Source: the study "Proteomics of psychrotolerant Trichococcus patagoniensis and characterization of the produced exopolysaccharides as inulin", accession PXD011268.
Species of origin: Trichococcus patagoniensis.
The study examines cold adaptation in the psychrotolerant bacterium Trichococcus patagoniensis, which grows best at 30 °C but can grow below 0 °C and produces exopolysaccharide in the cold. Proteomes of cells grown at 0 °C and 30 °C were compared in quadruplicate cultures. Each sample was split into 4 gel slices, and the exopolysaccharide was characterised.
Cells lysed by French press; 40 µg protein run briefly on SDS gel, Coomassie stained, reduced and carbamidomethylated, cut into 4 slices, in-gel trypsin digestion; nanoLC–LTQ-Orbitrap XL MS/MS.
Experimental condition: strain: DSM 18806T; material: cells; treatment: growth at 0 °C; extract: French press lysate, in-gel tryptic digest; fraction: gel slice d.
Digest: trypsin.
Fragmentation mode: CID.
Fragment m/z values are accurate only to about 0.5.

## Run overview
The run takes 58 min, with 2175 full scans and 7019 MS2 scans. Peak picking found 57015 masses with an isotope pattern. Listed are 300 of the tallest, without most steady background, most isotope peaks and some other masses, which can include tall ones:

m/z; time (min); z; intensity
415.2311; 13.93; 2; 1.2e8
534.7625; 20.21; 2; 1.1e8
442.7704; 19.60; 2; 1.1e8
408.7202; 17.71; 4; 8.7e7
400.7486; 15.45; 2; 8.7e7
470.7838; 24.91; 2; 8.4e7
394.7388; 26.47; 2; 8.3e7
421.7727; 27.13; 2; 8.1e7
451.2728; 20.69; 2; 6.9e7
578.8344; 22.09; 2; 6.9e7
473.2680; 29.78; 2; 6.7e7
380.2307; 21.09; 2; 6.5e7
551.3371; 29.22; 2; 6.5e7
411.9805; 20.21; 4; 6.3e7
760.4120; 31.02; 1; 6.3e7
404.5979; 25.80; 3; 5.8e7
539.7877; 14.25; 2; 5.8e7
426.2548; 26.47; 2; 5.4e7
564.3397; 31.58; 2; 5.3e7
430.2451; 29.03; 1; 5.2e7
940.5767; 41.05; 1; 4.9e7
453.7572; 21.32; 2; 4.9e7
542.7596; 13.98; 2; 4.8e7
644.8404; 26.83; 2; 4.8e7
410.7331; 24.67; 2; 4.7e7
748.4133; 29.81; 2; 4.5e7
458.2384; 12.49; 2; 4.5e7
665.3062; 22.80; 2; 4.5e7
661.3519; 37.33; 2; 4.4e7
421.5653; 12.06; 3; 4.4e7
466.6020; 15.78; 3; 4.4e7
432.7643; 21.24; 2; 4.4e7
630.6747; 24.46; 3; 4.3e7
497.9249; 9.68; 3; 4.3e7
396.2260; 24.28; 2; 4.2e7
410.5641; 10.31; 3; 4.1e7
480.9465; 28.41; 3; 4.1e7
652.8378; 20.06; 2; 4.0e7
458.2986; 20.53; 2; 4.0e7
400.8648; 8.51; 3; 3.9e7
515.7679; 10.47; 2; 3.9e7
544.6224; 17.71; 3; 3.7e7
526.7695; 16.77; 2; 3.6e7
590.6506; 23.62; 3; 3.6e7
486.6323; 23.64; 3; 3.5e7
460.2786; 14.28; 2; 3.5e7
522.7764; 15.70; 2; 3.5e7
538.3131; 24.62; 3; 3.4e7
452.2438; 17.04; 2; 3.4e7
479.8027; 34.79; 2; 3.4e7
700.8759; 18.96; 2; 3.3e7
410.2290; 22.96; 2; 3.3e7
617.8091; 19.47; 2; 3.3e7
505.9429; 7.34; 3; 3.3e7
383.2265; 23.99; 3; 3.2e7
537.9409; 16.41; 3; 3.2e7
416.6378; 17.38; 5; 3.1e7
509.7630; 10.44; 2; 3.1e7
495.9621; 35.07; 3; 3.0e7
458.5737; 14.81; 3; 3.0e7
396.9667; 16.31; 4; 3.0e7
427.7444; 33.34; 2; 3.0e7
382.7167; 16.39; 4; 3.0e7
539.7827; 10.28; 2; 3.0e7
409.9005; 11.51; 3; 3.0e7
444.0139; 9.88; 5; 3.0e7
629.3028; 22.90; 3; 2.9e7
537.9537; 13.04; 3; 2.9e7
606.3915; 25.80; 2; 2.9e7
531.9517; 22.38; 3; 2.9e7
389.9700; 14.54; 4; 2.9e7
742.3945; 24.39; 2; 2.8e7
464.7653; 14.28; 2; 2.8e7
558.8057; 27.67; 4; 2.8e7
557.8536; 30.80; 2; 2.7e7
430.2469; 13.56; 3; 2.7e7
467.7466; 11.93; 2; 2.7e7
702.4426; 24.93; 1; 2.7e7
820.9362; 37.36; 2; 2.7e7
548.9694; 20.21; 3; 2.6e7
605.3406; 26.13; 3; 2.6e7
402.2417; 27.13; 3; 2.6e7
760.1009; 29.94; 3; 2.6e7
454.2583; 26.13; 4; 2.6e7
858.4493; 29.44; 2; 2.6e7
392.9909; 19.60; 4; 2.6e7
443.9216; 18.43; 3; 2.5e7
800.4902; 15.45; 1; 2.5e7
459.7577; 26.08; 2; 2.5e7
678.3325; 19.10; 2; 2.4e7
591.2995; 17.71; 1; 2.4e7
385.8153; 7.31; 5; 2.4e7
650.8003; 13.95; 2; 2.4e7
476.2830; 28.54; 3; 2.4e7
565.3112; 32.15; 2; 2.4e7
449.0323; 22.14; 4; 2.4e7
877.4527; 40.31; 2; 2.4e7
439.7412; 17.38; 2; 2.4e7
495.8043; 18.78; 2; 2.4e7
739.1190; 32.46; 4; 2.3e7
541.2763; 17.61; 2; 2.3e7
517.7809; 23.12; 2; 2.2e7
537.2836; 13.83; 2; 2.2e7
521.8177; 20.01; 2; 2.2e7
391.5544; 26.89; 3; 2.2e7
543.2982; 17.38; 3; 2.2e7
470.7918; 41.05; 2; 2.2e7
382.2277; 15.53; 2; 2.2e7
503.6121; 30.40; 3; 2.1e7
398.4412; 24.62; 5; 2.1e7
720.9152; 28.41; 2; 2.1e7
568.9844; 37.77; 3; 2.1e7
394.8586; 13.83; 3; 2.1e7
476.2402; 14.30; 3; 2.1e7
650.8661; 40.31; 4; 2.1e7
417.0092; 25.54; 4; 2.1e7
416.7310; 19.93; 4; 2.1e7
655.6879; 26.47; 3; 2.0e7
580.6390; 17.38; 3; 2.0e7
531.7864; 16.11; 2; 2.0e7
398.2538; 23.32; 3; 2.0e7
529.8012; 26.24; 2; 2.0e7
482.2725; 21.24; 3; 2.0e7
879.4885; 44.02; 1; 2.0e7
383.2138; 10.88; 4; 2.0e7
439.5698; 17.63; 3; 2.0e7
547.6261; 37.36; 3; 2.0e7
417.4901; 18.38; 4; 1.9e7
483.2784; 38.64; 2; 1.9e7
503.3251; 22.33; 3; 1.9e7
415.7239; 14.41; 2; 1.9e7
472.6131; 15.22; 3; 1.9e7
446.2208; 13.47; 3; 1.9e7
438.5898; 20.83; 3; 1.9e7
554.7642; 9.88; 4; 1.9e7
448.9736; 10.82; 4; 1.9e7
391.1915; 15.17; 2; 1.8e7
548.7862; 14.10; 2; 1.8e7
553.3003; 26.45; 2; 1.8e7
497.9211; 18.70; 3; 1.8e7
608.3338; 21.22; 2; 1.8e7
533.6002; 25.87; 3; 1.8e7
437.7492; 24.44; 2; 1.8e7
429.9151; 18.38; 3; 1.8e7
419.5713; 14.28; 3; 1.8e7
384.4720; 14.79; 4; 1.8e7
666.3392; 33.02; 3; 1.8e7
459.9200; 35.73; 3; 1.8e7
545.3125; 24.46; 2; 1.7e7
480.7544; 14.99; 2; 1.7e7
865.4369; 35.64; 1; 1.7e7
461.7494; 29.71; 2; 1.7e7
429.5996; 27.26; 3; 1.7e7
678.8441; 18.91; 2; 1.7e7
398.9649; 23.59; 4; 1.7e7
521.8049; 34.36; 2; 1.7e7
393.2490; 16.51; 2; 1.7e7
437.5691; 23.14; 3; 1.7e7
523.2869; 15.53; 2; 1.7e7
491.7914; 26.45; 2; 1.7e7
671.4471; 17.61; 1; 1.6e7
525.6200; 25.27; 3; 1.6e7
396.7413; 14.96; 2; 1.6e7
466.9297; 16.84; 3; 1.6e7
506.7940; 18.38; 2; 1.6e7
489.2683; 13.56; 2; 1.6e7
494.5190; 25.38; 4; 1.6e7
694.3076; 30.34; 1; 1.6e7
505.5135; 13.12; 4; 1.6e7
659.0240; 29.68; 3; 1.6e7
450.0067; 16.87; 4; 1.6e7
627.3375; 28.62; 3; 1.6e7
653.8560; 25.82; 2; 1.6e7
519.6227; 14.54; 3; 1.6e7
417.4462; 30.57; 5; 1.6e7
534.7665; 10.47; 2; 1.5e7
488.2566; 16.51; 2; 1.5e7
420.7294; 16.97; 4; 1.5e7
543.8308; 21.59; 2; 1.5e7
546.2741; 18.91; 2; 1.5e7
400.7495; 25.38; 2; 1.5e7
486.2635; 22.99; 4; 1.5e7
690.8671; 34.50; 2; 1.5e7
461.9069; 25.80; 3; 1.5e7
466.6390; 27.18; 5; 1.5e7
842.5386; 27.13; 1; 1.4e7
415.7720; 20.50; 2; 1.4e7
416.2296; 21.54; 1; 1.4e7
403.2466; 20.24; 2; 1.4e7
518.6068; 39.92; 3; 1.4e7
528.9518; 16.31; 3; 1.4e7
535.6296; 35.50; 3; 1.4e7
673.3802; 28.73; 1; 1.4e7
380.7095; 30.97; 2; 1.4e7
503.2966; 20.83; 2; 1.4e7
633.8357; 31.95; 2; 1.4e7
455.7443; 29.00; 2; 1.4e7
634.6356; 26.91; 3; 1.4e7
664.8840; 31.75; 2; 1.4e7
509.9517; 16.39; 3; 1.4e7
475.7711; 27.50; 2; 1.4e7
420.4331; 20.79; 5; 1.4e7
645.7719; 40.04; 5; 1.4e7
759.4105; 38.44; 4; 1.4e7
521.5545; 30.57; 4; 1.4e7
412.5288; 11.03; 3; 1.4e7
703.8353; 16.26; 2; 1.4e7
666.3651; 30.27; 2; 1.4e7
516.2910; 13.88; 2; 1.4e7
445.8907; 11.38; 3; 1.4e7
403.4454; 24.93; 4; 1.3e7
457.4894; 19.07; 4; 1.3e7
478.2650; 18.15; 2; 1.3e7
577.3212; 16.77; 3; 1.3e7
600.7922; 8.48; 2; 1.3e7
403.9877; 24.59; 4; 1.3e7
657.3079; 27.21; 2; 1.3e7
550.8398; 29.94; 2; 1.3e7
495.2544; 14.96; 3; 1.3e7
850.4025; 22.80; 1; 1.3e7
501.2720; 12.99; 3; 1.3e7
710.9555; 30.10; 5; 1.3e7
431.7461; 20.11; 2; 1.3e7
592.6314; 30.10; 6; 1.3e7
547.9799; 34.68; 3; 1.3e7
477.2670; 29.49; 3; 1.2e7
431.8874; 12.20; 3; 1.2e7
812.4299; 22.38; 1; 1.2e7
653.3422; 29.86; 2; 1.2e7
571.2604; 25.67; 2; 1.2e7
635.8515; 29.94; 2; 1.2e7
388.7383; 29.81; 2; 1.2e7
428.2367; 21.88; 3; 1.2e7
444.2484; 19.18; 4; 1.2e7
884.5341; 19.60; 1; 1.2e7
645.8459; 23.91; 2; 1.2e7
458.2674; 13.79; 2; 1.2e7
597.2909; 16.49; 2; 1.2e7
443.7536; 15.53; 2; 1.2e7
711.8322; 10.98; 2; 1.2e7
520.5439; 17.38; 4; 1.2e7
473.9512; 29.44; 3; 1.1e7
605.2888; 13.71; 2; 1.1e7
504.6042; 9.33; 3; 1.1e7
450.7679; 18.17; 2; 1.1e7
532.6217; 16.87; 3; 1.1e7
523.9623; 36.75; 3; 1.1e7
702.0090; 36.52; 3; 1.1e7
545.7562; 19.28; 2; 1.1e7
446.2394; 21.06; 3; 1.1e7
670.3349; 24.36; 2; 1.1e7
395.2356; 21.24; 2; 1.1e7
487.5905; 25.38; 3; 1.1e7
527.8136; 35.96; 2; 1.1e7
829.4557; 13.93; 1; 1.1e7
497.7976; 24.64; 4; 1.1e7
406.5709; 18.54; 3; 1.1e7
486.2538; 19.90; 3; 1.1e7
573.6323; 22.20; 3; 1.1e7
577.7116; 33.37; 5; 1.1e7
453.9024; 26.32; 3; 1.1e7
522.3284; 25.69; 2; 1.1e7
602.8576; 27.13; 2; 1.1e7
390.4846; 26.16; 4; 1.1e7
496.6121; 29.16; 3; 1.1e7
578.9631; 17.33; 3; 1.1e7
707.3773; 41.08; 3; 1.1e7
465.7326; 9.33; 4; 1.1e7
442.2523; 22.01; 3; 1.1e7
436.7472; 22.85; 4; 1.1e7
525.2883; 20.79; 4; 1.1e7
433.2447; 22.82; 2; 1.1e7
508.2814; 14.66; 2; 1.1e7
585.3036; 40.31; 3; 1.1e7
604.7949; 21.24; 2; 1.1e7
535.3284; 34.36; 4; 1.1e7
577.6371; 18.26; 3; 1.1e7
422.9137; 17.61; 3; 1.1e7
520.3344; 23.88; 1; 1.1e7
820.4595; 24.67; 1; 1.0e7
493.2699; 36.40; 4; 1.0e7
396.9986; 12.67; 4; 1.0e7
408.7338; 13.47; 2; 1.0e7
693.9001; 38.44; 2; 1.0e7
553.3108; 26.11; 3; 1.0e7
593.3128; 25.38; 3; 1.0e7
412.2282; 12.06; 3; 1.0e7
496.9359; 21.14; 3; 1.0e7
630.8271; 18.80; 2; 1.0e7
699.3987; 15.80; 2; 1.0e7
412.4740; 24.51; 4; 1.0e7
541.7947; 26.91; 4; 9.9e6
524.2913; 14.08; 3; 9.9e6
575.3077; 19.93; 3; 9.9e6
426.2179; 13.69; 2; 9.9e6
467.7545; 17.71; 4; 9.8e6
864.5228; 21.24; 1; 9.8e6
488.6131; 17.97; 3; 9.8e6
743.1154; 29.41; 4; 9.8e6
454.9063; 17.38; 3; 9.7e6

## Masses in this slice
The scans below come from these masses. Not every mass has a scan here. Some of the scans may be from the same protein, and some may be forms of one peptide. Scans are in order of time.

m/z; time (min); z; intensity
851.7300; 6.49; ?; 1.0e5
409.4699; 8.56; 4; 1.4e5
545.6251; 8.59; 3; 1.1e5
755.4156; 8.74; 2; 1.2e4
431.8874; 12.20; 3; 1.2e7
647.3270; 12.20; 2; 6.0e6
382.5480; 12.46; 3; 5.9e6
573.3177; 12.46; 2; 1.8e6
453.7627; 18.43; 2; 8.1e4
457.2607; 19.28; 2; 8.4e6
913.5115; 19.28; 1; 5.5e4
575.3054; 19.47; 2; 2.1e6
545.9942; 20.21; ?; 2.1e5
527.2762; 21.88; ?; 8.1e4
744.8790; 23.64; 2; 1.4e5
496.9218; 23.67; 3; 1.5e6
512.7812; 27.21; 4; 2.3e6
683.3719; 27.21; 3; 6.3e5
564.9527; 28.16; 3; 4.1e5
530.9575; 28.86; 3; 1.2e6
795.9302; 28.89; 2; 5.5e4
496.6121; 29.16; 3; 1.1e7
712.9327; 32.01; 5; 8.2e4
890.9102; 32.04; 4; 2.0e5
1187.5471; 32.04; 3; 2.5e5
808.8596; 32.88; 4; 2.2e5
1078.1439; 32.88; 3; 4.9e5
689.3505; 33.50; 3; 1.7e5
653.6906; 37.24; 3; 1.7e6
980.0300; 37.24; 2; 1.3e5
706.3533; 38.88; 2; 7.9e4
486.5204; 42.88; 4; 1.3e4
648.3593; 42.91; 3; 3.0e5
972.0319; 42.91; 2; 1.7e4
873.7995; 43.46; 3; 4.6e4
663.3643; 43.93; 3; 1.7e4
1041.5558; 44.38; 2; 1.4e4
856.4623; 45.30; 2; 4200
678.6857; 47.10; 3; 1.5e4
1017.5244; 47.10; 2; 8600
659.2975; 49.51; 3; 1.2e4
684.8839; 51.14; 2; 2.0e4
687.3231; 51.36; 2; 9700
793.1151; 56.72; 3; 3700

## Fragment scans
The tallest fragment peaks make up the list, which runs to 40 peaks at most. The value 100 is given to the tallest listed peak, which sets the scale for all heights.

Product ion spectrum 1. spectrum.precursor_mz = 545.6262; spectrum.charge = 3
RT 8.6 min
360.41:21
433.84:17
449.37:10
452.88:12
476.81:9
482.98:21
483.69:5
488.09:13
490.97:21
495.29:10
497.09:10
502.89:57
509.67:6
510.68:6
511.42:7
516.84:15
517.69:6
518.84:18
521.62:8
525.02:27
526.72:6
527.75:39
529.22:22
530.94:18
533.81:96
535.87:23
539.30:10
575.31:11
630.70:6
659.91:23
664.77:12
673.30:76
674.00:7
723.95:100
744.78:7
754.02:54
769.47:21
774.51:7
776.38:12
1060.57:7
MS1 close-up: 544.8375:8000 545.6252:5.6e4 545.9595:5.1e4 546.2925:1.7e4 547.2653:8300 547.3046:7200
Fragment ions:
mz,ion
360.41,y3
488.09,y4
575.31,y5
433.84,y8++
673.30,y12++
723.95,y13++
482.98,y13+++
774.51,y14++
516.84,y14+++
769.47,b7
1060.57,b10
530.94,b10++
744.78,b14++
497.09,b14+++
ID: STTPRPEGSFSKGRK
Confidence: secure

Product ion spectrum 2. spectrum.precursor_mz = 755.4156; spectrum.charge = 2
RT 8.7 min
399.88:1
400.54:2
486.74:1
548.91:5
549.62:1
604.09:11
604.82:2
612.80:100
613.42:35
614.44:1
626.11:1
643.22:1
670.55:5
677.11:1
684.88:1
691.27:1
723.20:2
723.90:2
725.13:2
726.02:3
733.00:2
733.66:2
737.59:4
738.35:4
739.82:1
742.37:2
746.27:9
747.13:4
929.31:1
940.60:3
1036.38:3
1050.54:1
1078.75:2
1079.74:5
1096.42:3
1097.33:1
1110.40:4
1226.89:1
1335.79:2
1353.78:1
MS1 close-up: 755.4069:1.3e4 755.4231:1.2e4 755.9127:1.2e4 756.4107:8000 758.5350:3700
Fragment ions:
mz,ion
1096.42,y10
548.91,y10++
612.80,y11++
670.55,y12++
1110.40,b11
604.09,y11-H2O++ or b12++
746.27,precursor-H2O++
1097.33,y10 M+1
ID: AVDKPAGEVSRPQR
Confidence: secure

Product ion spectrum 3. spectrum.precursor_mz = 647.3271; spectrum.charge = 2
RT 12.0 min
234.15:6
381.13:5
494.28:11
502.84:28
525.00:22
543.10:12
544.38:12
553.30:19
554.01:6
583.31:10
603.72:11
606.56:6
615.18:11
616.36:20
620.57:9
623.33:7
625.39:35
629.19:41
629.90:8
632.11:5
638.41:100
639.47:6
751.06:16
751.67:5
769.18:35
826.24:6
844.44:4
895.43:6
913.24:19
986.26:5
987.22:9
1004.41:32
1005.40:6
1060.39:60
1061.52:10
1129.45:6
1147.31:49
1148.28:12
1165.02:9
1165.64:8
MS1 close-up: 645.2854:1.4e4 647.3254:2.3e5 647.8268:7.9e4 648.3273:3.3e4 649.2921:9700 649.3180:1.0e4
Against scan 1, this peptide measures about 341.22 Da lighter. The peaks in common include scan 1's b7 and b10. Moved by the same mass, divided by the ion's charge: that scan's y5 to 234.15 (y2 here), y12++ to 502.84 (y9++ here), y13++ to 553.30 (y10++ here), y14++ to 603.72 (y11++ here).
Fragment ions:
mz,ion
234.15,y2
381.13,y3
525.00,y5
751.06,y7
1004.41,y9
502.84,y9++
553.30,y10++
603.72,y11++
543.10,b5
769.18,b7
826.24,b8
913.24,b9
1060.39,b10
1147.31,b11
986.26,y9-H2O
987.22,y9-NH3
544.38,y10-H2O++
623.33,b6-NH3
895.43,b9-H2O
1129.45,b11-H2O
638.41,precursor-H2O++
1005.40,y9 M+1
1061.52,b10 M+1
1148.28,b11 M+1
ID: STTPRPEGSFSK
Confidence: secure

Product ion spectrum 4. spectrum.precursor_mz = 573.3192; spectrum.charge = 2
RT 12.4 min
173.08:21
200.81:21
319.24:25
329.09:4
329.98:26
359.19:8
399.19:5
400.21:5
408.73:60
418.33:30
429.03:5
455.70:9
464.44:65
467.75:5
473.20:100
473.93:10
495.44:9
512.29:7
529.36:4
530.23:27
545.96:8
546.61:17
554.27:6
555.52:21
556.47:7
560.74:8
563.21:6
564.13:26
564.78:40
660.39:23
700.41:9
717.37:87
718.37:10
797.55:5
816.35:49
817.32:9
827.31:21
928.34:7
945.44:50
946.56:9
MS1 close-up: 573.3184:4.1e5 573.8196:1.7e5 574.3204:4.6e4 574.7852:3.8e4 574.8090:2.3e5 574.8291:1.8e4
Fragment ions:
mz,ion
319.24,y3
418.33,y4
660.39,y6
717.37,y7
359.19,y7++
816.35,y8
408.73,y8++
945.44,y9
473.20,y9++
530.23,y10++
329.98,b3
429.03,b4
827.31,b8
400.21,y4-H2O
529.36,y5-NH3
928.34,y9-NH3
464.44,y9-H2O++
173.08,a2
700.41,y7-NH3 or a7
564.13,precursor-H2O++
718.37,y7 M+1
817.32,y8 M+1
946.56,y9 M+1
ID: SIEVGNKVSGR
Confidence: secure

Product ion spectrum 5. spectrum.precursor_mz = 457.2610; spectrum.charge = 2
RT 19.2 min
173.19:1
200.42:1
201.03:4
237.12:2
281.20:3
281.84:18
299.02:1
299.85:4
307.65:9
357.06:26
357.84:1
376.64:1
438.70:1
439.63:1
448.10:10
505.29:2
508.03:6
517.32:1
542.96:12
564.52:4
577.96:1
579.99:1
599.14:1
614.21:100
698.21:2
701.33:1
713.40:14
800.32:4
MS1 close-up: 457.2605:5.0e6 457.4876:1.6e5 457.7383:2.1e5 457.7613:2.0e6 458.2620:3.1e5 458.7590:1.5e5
Fragment ions:
mz,ion
614.21,y5
307.65,y5++
713.40,y6
357.06,y6++
800.32,y7
201.03,b2
508.03,b5-H2O
448.10,precursor-H2O++
ID: LSVPENVR
Confidence: secure

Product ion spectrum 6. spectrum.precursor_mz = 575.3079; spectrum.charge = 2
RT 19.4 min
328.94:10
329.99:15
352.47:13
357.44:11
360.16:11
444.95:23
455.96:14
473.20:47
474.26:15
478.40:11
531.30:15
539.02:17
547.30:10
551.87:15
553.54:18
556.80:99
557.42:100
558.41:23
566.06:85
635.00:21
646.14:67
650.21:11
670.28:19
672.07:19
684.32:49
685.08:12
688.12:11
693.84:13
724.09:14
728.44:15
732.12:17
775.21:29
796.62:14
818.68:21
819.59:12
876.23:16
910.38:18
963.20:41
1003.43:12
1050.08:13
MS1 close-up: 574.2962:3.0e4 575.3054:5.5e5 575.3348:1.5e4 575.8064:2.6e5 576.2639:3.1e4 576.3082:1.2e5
Fragment ions:
mz,ion
646.14,y6
775.21,y7
876.23,y8
963.20,y9
1003.43,b10
473.20,y9-H2O++
566.06,precursor-H2O++
ID: VSSTELSEAVK
Confidence: secure

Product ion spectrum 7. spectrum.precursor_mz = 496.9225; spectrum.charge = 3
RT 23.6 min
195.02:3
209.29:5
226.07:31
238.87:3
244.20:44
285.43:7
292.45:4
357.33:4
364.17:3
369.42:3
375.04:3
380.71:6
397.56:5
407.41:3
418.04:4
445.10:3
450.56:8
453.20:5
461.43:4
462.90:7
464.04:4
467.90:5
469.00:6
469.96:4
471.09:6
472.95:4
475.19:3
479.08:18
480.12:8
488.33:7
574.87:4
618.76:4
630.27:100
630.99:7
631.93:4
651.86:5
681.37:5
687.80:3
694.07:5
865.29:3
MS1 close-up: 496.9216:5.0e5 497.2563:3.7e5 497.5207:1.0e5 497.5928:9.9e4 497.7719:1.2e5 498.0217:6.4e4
Fragment ions:
mz,ion
407.41,y7++
630.27,y11++
450.56,y8++ or b8-H2O++
ID: TQDMLSQIKPGDR
Confidence: probable

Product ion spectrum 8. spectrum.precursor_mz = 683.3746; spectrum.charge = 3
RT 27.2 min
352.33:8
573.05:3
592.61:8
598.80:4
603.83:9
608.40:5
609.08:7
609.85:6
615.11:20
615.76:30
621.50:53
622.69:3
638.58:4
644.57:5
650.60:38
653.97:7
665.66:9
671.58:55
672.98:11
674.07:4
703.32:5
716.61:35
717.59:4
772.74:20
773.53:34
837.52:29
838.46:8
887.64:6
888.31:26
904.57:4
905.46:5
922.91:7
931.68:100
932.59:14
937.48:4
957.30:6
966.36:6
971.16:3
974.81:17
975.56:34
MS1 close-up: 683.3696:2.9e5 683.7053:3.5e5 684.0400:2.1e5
Fragment ions:
mz,ion
703.32,y6
352.33,y6++
573.05,y10++
608.40,y11++
672.98,y12++
716.61,y13++
772.74,y14++
837.52,y15++
888.31,y16++
592.61,y16+++
931.68,y17++
621.50,y17+++
974.81,y18++
650.60,y18+++
904.57,b9
937.48,b18++
ID: VSSTELSEAVKVDSATIRR
Confidence: secure

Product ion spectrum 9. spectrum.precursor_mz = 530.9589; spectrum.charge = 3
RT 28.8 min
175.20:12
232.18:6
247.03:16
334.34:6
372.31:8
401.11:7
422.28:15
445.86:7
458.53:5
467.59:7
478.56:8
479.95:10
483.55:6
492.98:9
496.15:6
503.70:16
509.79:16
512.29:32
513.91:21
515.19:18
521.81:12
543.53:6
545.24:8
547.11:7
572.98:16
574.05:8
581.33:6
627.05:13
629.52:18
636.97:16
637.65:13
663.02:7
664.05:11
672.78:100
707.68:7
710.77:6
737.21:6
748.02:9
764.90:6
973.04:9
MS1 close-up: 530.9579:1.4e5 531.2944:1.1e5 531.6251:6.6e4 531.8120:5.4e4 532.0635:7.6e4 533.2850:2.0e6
Fragment ions:
mz,ion
175.20,y1
545.24,y5
422.28,y8++
479.95,y9++
572.98,y11++
629.52,y12++
672.78,y13++
247.03,b2
748.02,b7
664.05,y13-H2O++
515.19,b10-NH3++ or b10-H2O++
ID: VM[+15.9949]SIADDGKIGLSIR
Confidence: secure

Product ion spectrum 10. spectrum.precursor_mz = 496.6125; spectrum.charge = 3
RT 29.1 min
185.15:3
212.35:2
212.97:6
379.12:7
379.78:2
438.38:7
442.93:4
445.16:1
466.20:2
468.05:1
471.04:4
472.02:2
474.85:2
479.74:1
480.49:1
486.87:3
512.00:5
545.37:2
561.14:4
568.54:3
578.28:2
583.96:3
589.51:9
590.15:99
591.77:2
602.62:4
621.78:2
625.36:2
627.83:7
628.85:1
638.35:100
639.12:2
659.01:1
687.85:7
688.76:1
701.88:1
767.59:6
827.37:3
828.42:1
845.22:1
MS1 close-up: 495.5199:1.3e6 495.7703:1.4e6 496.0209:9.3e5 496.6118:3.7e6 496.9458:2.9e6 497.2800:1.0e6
Fragment ions: no assignments
ID: no confident match

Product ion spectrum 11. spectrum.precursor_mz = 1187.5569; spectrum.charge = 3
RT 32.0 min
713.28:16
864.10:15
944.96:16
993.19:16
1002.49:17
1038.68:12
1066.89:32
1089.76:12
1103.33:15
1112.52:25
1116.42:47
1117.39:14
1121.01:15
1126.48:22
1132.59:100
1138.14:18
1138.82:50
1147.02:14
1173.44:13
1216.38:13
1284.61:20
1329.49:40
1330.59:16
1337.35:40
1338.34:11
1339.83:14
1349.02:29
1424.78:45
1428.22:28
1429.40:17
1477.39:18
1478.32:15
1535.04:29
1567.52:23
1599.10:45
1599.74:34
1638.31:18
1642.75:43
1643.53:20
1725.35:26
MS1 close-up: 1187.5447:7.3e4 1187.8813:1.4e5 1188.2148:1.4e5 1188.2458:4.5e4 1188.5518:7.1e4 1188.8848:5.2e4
Fragment ions:
mz,ion
864.10,y7
993.19,y8
1337.35,y11
1567.52,y13
1638.31,y14
1725.35,y15
944.96,y16++
1066.89,y18++
1116.42,y19++
1173.44,y20++
1424.78,y25++
713.28,b7
1216.38,b12
1329.49,b13
1112.52,b21++
1284.61,b24++
1349.02,b25++
1477.39,b27++
1535.04,b28++
1599.10,b29++
1642.75,b30++
1138.82,b31+++
1147.02,b22-H2O++
1002.49,y17++ or a10
1103.33,y9-H2O or b21-H2O++
1121.01,y30+++ or y9
1330.59,b13 M+1
1338.34,y11 M+1
ID: ISKVATITTDDAIVEDYSATESEQEQEDKSEE
Confidence: secure

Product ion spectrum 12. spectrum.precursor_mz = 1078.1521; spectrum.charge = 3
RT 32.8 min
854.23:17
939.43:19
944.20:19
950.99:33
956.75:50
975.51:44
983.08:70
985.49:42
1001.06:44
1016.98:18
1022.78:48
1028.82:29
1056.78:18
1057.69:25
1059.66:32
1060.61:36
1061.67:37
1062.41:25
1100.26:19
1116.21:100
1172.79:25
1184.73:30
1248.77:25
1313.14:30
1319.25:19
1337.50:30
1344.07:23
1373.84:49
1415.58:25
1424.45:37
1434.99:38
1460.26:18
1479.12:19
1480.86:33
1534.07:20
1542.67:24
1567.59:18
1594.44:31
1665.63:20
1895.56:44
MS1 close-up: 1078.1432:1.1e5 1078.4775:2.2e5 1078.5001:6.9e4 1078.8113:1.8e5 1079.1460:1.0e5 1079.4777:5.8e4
Compared with scan 11, the neutral mass is about 328.21 Da lighter. Recurring here: scan 11's y11, y19++ and y25++. Moved by the same mass, divided by the ion's charge: that scan's b13 to 1001.06 (b10 here), b25++ to 1184.73 (b22++ here), b27++ to 1313.14 (b24++ here), b29++ to 1434.99 (b26++ here), b30++ to 1479.12 (b27++ here).
Fragment ions:
mz,ion
1337.50,y11
1116.21,y19++
1172.79,y20++
1373.84,y24++
1424.45,y25++
1480.86,y26++
1001.06,b10
1100.26,b11
1594.44,b15
1665.63,b16
1895.56,b18
1056.78,b20++
1184.73,b22++
1248.77,b23++
1313.14,b24++
1434.99,b26++
1479.12,b27++
1319.25,y11-H2O
854.23,y15-H2O++
1057.69,y18-H2O++
1415.58,y25-H2O++
939.43,b18-H2O++
1534.07,b28-H2O++
1567.59,y13 or y28++
ID: VATITTDDAIVEDYSATESEQEQEDKSEE
Confidence: probable

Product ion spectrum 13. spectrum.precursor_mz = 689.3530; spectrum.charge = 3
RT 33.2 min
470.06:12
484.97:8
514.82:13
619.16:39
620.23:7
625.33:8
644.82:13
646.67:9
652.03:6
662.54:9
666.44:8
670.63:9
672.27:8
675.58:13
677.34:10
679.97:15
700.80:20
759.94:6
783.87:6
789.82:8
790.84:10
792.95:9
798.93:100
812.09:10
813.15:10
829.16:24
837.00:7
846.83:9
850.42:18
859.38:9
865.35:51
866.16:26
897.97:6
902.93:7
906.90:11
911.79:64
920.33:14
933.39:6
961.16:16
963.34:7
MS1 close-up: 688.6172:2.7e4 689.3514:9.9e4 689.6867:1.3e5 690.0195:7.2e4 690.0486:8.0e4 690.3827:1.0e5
Fragment ions:
mz,ion
619.16,y10++
700.80,y11++
798.93,y13++
666.44,b7
911.79,y16-H2O++
ID: ILSGVPVYPM[+15.9949]SDM[+15.9949]VEQLR
Confidence: probable

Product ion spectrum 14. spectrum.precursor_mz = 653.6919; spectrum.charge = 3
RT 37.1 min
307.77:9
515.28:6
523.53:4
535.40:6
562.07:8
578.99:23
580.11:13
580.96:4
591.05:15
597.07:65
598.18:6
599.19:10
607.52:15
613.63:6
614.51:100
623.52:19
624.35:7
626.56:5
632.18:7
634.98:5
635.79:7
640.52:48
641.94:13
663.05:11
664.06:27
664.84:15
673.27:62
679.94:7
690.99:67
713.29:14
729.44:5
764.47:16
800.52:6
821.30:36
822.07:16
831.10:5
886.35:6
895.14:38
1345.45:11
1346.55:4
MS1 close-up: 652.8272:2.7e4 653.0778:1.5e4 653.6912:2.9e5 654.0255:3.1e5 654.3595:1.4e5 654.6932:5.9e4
Fragment ions:
mz,ion
307.77,y5++
713.29,y6
535.40,y9++
640.52,y11++
690.99,y12++
764.47,y13++
821.30,y14++
895.14,y15++
578.99,b5
679.94,b6
523.53,b9++
623.52,b11++
1345.45,b12
673.27,b12++
562.07,b5-NH3
663.05,b6-NH3
664.06,b12-H2O++
597.07,y15+++ or y5-NH3
614.51,b11-H2O++ or y5
1346.55,b12 M+1
ID: GIM[+15.9949]NFTPIRLSVPENVR
Confidence: secure

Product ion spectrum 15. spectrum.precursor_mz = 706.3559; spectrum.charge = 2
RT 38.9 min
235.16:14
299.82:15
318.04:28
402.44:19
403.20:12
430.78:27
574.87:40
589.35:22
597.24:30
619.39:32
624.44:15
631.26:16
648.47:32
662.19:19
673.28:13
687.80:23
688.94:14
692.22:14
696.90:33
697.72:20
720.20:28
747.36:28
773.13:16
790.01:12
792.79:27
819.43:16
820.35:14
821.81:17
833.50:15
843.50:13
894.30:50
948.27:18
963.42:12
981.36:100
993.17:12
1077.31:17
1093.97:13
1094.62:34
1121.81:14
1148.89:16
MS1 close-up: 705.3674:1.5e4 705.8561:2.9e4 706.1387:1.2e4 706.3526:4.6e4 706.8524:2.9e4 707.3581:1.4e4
Fragment ions:
mz,ion
619.39,y5
747.36,y6
894.30,y7
981.36,y8
1094.62,y9
597.24,y10++
318.04,b3
963.42,y8-H2O
696.90,precursor-H2O++
ID: MSVISFQSLEDR
Confidence: secure

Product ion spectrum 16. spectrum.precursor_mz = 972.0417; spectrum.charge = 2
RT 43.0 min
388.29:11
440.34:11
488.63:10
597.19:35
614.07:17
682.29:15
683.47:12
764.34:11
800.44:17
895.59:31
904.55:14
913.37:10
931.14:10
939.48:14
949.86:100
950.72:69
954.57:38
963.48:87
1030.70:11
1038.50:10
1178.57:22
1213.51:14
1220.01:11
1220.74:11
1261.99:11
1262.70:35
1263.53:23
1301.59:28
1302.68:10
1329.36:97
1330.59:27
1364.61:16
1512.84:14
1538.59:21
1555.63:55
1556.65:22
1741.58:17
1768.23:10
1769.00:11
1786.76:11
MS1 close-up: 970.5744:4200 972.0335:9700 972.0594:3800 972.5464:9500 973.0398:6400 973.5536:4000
Fragment ions:
mz,ion
388.29,y3
614.07,y5
800.44,y7
913.37,y8
764.34,y13++
1329.36,b12
1555.63,b14
597.19,y5-NH3
1213.51,b11-NH3
1538.59,b14-NH3
1301.59,a12
1556.65,b14 M+1
ID: GIMNFTPIRLSVPENVR
Confidence: probable

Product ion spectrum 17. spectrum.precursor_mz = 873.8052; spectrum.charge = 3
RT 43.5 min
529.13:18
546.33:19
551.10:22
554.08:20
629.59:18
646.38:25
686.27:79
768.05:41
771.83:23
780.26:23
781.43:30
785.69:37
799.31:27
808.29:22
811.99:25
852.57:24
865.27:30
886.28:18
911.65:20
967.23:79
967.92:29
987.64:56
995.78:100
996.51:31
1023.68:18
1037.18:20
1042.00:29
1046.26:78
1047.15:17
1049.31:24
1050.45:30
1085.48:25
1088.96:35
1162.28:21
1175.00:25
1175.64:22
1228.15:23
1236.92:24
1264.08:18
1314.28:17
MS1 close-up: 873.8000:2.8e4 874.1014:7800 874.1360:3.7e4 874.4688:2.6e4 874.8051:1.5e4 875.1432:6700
Fragment ions:
mz,ion
686.27,y7
799.31,y8
886.28,y9
1049.31,y10
768.05,y14++
987.64,y19++
1085.48,b10
785.69,b14++
967.23,b17++
995.78,b18++
1046.26,b19++
781.43,y8-H2O
1236.92,y23++ or b23++
ID: FEQKLPVGDAPFQLYSLGTPNGIK
Confidence: probable

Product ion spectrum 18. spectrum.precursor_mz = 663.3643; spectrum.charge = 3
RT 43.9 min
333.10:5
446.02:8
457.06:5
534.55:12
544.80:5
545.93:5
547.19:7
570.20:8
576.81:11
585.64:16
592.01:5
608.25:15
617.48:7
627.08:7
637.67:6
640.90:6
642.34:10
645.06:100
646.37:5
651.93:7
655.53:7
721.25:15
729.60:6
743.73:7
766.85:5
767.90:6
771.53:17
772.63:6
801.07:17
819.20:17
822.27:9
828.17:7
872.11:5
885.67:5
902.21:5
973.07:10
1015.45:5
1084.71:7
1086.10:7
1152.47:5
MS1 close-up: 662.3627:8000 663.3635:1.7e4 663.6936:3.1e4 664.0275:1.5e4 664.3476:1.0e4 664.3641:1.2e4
Fragment ions:
mz,ion
333.10,y3
446.02,y4
547.19,y5
973.07,y9
457.06,b5
608.25,b12++
721.25,b14++
771.53,b15++
828.17,b16++
885.67,b17++
819.20,b16-H2O++
534.55,b11-H2O++ or y10-H2O++
ID: AGTNLDDKSIAELLTLDAK
Confidence: secure

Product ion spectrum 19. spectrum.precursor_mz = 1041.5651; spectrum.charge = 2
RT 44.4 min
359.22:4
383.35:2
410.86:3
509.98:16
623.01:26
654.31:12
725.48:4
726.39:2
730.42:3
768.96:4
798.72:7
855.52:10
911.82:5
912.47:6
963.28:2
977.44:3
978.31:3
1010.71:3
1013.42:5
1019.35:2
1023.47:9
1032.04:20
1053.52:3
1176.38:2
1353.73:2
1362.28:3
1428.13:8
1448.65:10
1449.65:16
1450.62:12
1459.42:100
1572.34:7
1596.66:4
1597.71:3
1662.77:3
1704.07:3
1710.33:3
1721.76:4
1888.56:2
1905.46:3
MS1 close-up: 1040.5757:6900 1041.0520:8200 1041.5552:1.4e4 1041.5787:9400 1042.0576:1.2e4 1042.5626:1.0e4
Fragment ions:
mz,ion
654.31,y6
768.96,y7
1176.38,y10
1362.28,y12
1459.42,y13
1572.34,y14
509.98,b5
623.01,b6
ID: IVALLIPGEYEDDPPELAK
Confidence: probable

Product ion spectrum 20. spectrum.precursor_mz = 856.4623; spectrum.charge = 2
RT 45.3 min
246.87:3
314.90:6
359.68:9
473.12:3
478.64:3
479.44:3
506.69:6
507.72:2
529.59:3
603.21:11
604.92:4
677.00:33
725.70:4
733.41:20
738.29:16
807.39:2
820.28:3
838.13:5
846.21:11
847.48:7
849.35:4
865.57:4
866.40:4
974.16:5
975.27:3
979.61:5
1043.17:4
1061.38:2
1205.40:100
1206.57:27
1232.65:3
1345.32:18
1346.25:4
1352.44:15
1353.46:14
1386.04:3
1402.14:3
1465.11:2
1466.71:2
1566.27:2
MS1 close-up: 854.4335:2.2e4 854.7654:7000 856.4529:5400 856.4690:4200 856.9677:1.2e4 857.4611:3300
Fragment ions:
mz,ion
738.29,y7
866.40,y8
1205.40,y11
603.21,y11++
1352.44,y12
677.00,y12++
246.87,b2
846.21,b7
974.16,b8
1061.38,b9
1232.65,b11
1345.32,b12
849.35,y8-NH3
1043.17,b9-H2O
733.41,y13++ or b6
847.48,precursor-H2O++
975.27,b8 M+1
1206.57,y11 M+1
1346.25,b12 M+1
1353.46,y12 M+1
ID: VFIFPEIQSGNIGYK
Confidence: secure

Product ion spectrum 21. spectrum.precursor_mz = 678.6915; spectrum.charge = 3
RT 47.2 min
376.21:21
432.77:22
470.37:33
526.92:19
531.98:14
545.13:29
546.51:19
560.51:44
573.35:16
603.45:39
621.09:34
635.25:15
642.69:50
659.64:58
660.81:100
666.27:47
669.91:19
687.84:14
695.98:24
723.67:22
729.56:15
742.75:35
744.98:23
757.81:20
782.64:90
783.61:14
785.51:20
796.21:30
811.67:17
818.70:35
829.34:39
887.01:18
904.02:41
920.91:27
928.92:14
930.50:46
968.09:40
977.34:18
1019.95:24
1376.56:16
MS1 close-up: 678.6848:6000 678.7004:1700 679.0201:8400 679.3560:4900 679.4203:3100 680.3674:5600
Relative to scan 13, the neutral mass is about 31.98 Da lighter. The peaks in common include that scan's b7. Moved by the same mass, divided by the ion's charge: scan 13's y10++ to 603.45, y13++ to 782.64.
Fragment ions:
mz,ion
545.13,y4
977.34,y8
603.45,y10++
782.64,y13++
470.37,b5
666.27,b7
829.34,b8
695.98,b13++
930.50,b17++
ID: ILSGVPVYPMSDMVEQLR
Confidence: probable

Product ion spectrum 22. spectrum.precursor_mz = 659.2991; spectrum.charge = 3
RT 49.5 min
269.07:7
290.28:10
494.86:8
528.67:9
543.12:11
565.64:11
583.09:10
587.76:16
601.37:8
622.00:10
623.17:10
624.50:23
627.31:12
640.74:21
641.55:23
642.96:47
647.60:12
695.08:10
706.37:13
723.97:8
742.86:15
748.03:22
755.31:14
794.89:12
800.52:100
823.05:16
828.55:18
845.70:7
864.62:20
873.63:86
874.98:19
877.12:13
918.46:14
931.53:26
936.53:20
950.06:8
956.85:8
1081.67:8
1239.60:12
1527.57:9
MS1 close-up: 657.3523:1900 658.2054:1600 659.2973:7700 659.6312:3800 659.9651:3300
Fragment ions:
mz,ion
290.28,y2
642.96,y11++
742.86,y13++
800.52,y14++
873.63,y15++
583.09,y15+++
931.53,y16++
ID: NDFDSLMSGFLKDSEDR
Confidence: probable

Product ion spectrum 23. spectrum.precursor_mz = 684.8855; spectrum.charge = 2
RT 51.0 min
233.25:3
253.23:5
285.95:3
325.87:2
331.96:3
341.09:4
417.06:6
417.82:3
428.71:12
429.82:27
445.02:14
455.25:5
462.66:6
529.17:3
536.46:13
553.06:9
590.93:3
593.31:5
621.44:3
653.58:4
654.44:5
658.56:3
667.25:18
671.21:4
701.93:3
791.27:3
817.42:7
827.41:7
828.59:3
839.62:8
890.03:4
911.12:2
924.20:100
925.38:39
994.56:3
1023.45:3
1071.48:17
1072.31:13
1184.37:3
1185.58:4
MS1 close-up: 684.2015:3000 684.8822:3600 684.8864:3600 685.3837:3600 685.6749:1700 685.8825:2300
Fragment ions:
mz,ion
827.41,y7
924.20,y8
462.66,y8++
1071.48,y9
536.46,y9++
1184.37,y10
445.02,b4
817.42,b8
671.21,b6-H2O
417.06,a4
828.59,y7 M+1
925.38,y8 M+1
1072.31,y9 M+1
ID: LALFPFGAEIYK
Confidence: secure

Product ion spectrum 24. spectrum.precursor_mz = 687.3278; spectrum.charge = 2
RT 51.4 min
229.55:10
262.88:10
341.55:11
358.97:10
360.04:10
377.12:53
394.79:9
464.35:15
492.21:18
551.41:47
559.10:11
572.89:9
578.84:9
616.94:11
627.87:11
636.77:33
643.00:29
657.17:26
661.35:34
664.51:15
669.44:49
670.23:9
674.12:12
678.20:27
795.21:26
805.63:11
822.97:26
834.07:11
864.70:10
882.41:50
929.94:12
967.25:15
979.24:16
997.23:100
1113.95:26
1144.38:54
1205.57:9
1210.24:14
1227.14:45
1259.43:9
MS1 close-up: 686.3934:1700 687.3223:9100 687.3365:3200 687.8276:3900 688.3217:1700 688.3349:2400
Fragment ions:
mz,ion
464.35,y4
551.41,y5
341.55,y6++
795.21,y7
882.41,y8
997.23,y9
1144.38,y10
572.89,y10++
1259.43,y11
377.12,b3
492.21,b4
578.84,b5
822.97,b7
967.25,b9
1227.14,b11
358.97,b3-H2O
360.04,b3-NH3
674.12,b6-H2O
1210.24,b11-NH3
678.20,precursor-H2O++
ID: NDFDSLMSGFLK
Confidence: secure

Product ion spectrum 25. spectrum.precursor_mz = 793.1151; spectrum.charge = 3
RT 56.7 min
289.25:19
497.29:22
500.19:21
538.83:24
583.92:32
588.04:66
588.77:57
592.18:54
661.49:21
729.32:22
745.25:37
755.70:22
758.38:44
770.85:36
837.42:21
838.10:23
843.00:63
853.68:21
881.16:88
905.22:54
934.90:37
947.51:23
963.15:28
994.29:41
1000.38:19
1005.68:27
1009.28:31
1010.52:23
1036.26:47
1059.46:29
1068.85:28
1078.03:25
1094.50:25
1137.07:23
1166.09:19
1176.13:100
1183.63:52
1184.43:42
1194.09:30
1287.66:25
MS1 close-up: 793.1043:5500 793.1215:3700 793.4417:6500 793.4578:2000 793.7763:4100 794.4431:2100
Fragment ions:
mz,ion
745.25,y7
1183.63,y11
592.18,y11++
1068.85,y20++
881.16,b8
994.29,b9
1009.28,b19++
1059.46,y20-H2O++
588.77,b11-H2O++
758.38,b14-H2O++
1000.38,b19-H2O++
1184.43,y11 M+1
ID: IQQIDVAILTVPLEVAQDAANR
Confidence: probable

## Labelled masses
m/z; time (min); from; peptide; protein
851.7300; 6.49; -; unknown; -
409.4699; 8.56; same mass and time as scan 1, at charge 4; STTPRPEGSFSKGRK; S1 RNA binding domain protein (A0A2T5IPA4)
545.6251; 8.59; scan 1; STTPRPEGSFSKGRK; S1 RNA binding domain protein (A0A2T5IPA4)
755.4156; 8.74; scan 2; AVDKPAGEVSRPQR; S1 RNA binding domain protein (A0A2T5IPA4)
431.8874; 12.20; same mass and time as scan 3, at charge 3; STTPRPEGSFSK; S1 RNA binding domain protein (A0A2T5IPA4)
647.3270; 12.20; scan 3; STTPRPEGSFSK; S1 RNA binding domain protein (A0A2T5IPA4)
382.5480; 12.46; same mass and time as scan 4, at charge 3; SIEVGNKVSGR; S1 RNA binding domain protein (A0A2T5IPA4)
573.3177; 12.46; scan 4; SIEVGNKVSGR; S1 RNA binding domain protein (A0A2T5IPA4)
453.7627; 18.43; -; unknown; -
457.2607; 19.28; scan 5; LSVPENVR; rex
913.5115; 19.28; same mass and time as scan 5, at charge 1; LSVPENVR; rex
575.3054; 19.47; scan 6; VSSTELSEAVK; rex
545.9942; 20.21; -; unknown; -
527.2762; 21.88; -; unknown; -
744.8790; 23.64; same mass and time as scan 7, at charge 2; TQDMLSQIKPGDR; Protein translocase subunit yajC (A0A2T5I810)
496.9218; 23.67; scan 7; TQDMLSQIKPGDR; Protein translocase subunit yajC (A0A2T5I810)
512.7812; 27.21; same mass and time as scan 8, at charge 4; VSSTELSEAVKVDSATIRR; rex
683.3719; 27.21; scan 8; VSSTELSEAVKVDSATIRR; rex
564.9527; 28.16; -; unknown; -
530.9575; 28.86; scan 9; VM[+15.9949]SIADDGKIGLSIR; S1 RNA binding domain protein (A0A2T5IPA4)
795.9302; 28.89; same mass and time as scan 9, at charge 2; VM[+15.9949]SIADDGKIGLSIR; S1 RNA binding domain protein (A0A2T5IPA4)
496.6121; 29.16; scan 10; unknown; -
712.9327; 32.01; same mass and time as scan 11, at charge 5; ISKVATITTDDAIVEDYSATESEQEQEDKSEE; Protein translocase subunit yajC (A0A2T5I810)
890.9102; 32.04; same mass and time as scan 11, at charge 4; ISKVATITTDDAIVEDYSATESEQEQEDKSEE; Protein translocase subunit yajC (A0A2T5I810)
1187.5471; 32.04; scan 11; ISKVATITTDDAIVEDYSATESEQEQEDKSEE; Protein translocase subunit yajC (A0A2T5I810)
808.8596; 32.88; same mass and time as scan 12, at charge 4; VATITTDDAIVEDYSATESEQEQEDKSEE; Protein translocase subunit yajC (A0A2T5I810)
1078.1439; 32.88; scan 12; VATITTDDAIVEDYSATESEQEQEDKSEE; Protein translocase subunit yajC (A0A2T5I810)
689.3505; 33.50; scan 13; ILSGVPVYPM[+15.9949]SDM[+15.9949]VEQLR; rex
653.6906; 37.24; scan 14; GIM[+15.9949]NFTPIRLSVPENVR; rex
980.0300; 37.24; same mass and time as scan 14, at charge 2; GIM[+15.9949]NFTPIRLSVPENVR; rex
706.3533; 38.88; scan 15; MSVISFQSLEDR; rsmH
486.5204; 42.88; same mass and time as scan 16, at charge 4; GIMNFTPIRLSVPENVR; rex
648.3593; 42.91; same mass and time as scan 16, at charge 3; GIMNFTPIRLSVPENVR; rex
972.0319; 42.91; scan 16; GIMNFTPIRLSVPENVR; rex
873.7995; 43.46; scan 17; FEQKLPVGDAPFQLYSLGTPNGIK; GST-like protein (A0A2T5INM4)
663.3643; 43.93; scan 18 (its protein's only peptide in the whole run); AGTNLDDKSIAELLTLDAK; ppaC (rests on one peptide)
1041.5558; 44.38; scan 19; IVALLIPGEYEDDPPELAK; def
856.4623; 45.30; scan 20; VFIFPEIQSGNIGYK; Phosphate acetyltransferase (A0A2T5IBR3)
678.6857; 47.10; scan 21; ILSGVPVYPMSDMVEQLR; rex
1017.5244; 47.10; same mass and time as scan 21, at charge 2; ILSGVPVYPMSDMVEQLR; rex
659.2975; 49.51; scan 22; NDFDSLMSGFLKDSEDR; S1 RNA binding domain protein (A0A2T5IPA4)
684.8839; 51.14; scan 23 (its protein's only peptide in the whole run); LALFPFGAEIYK; Uncharacterized membrane protein YccF (DUF307 family) (A0A2T5INR1) (rests on one peptide)
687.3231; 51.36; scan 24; NDFDSLMSGFLK; S1 RNA binding domain protein (A0A2T5IPA4)
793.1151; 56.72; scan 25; IQQIDVAILTVPLEVAQDAANR; rex

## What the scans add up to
- Scans 1, 2, 3, 4, 9, 22 and 24: 7 peptides of S1 RNA binding domain protein (C8U37_10341, A0A2T5IPA4). These scans cover residues 2-12, 60-74, 76-89, 97-111 and 123-139 of its 159 residues.
- Scans 5, 6, 8, 13, 14, 16, 21 and 25: 6 peptides of Redox-sensing transcriptional repressor Rex (rex, A0A2T5I8B5). These scans cover residues 32-50, 125-164 and 172-188 of its 210 residues.
- Scans 7, 11 and 12: 3 peptides of Protein translocase subunit yajC (C8U37_1339, A0A2T5I810). These scans cover residues 32-44 and 84-115 of its 115 residues.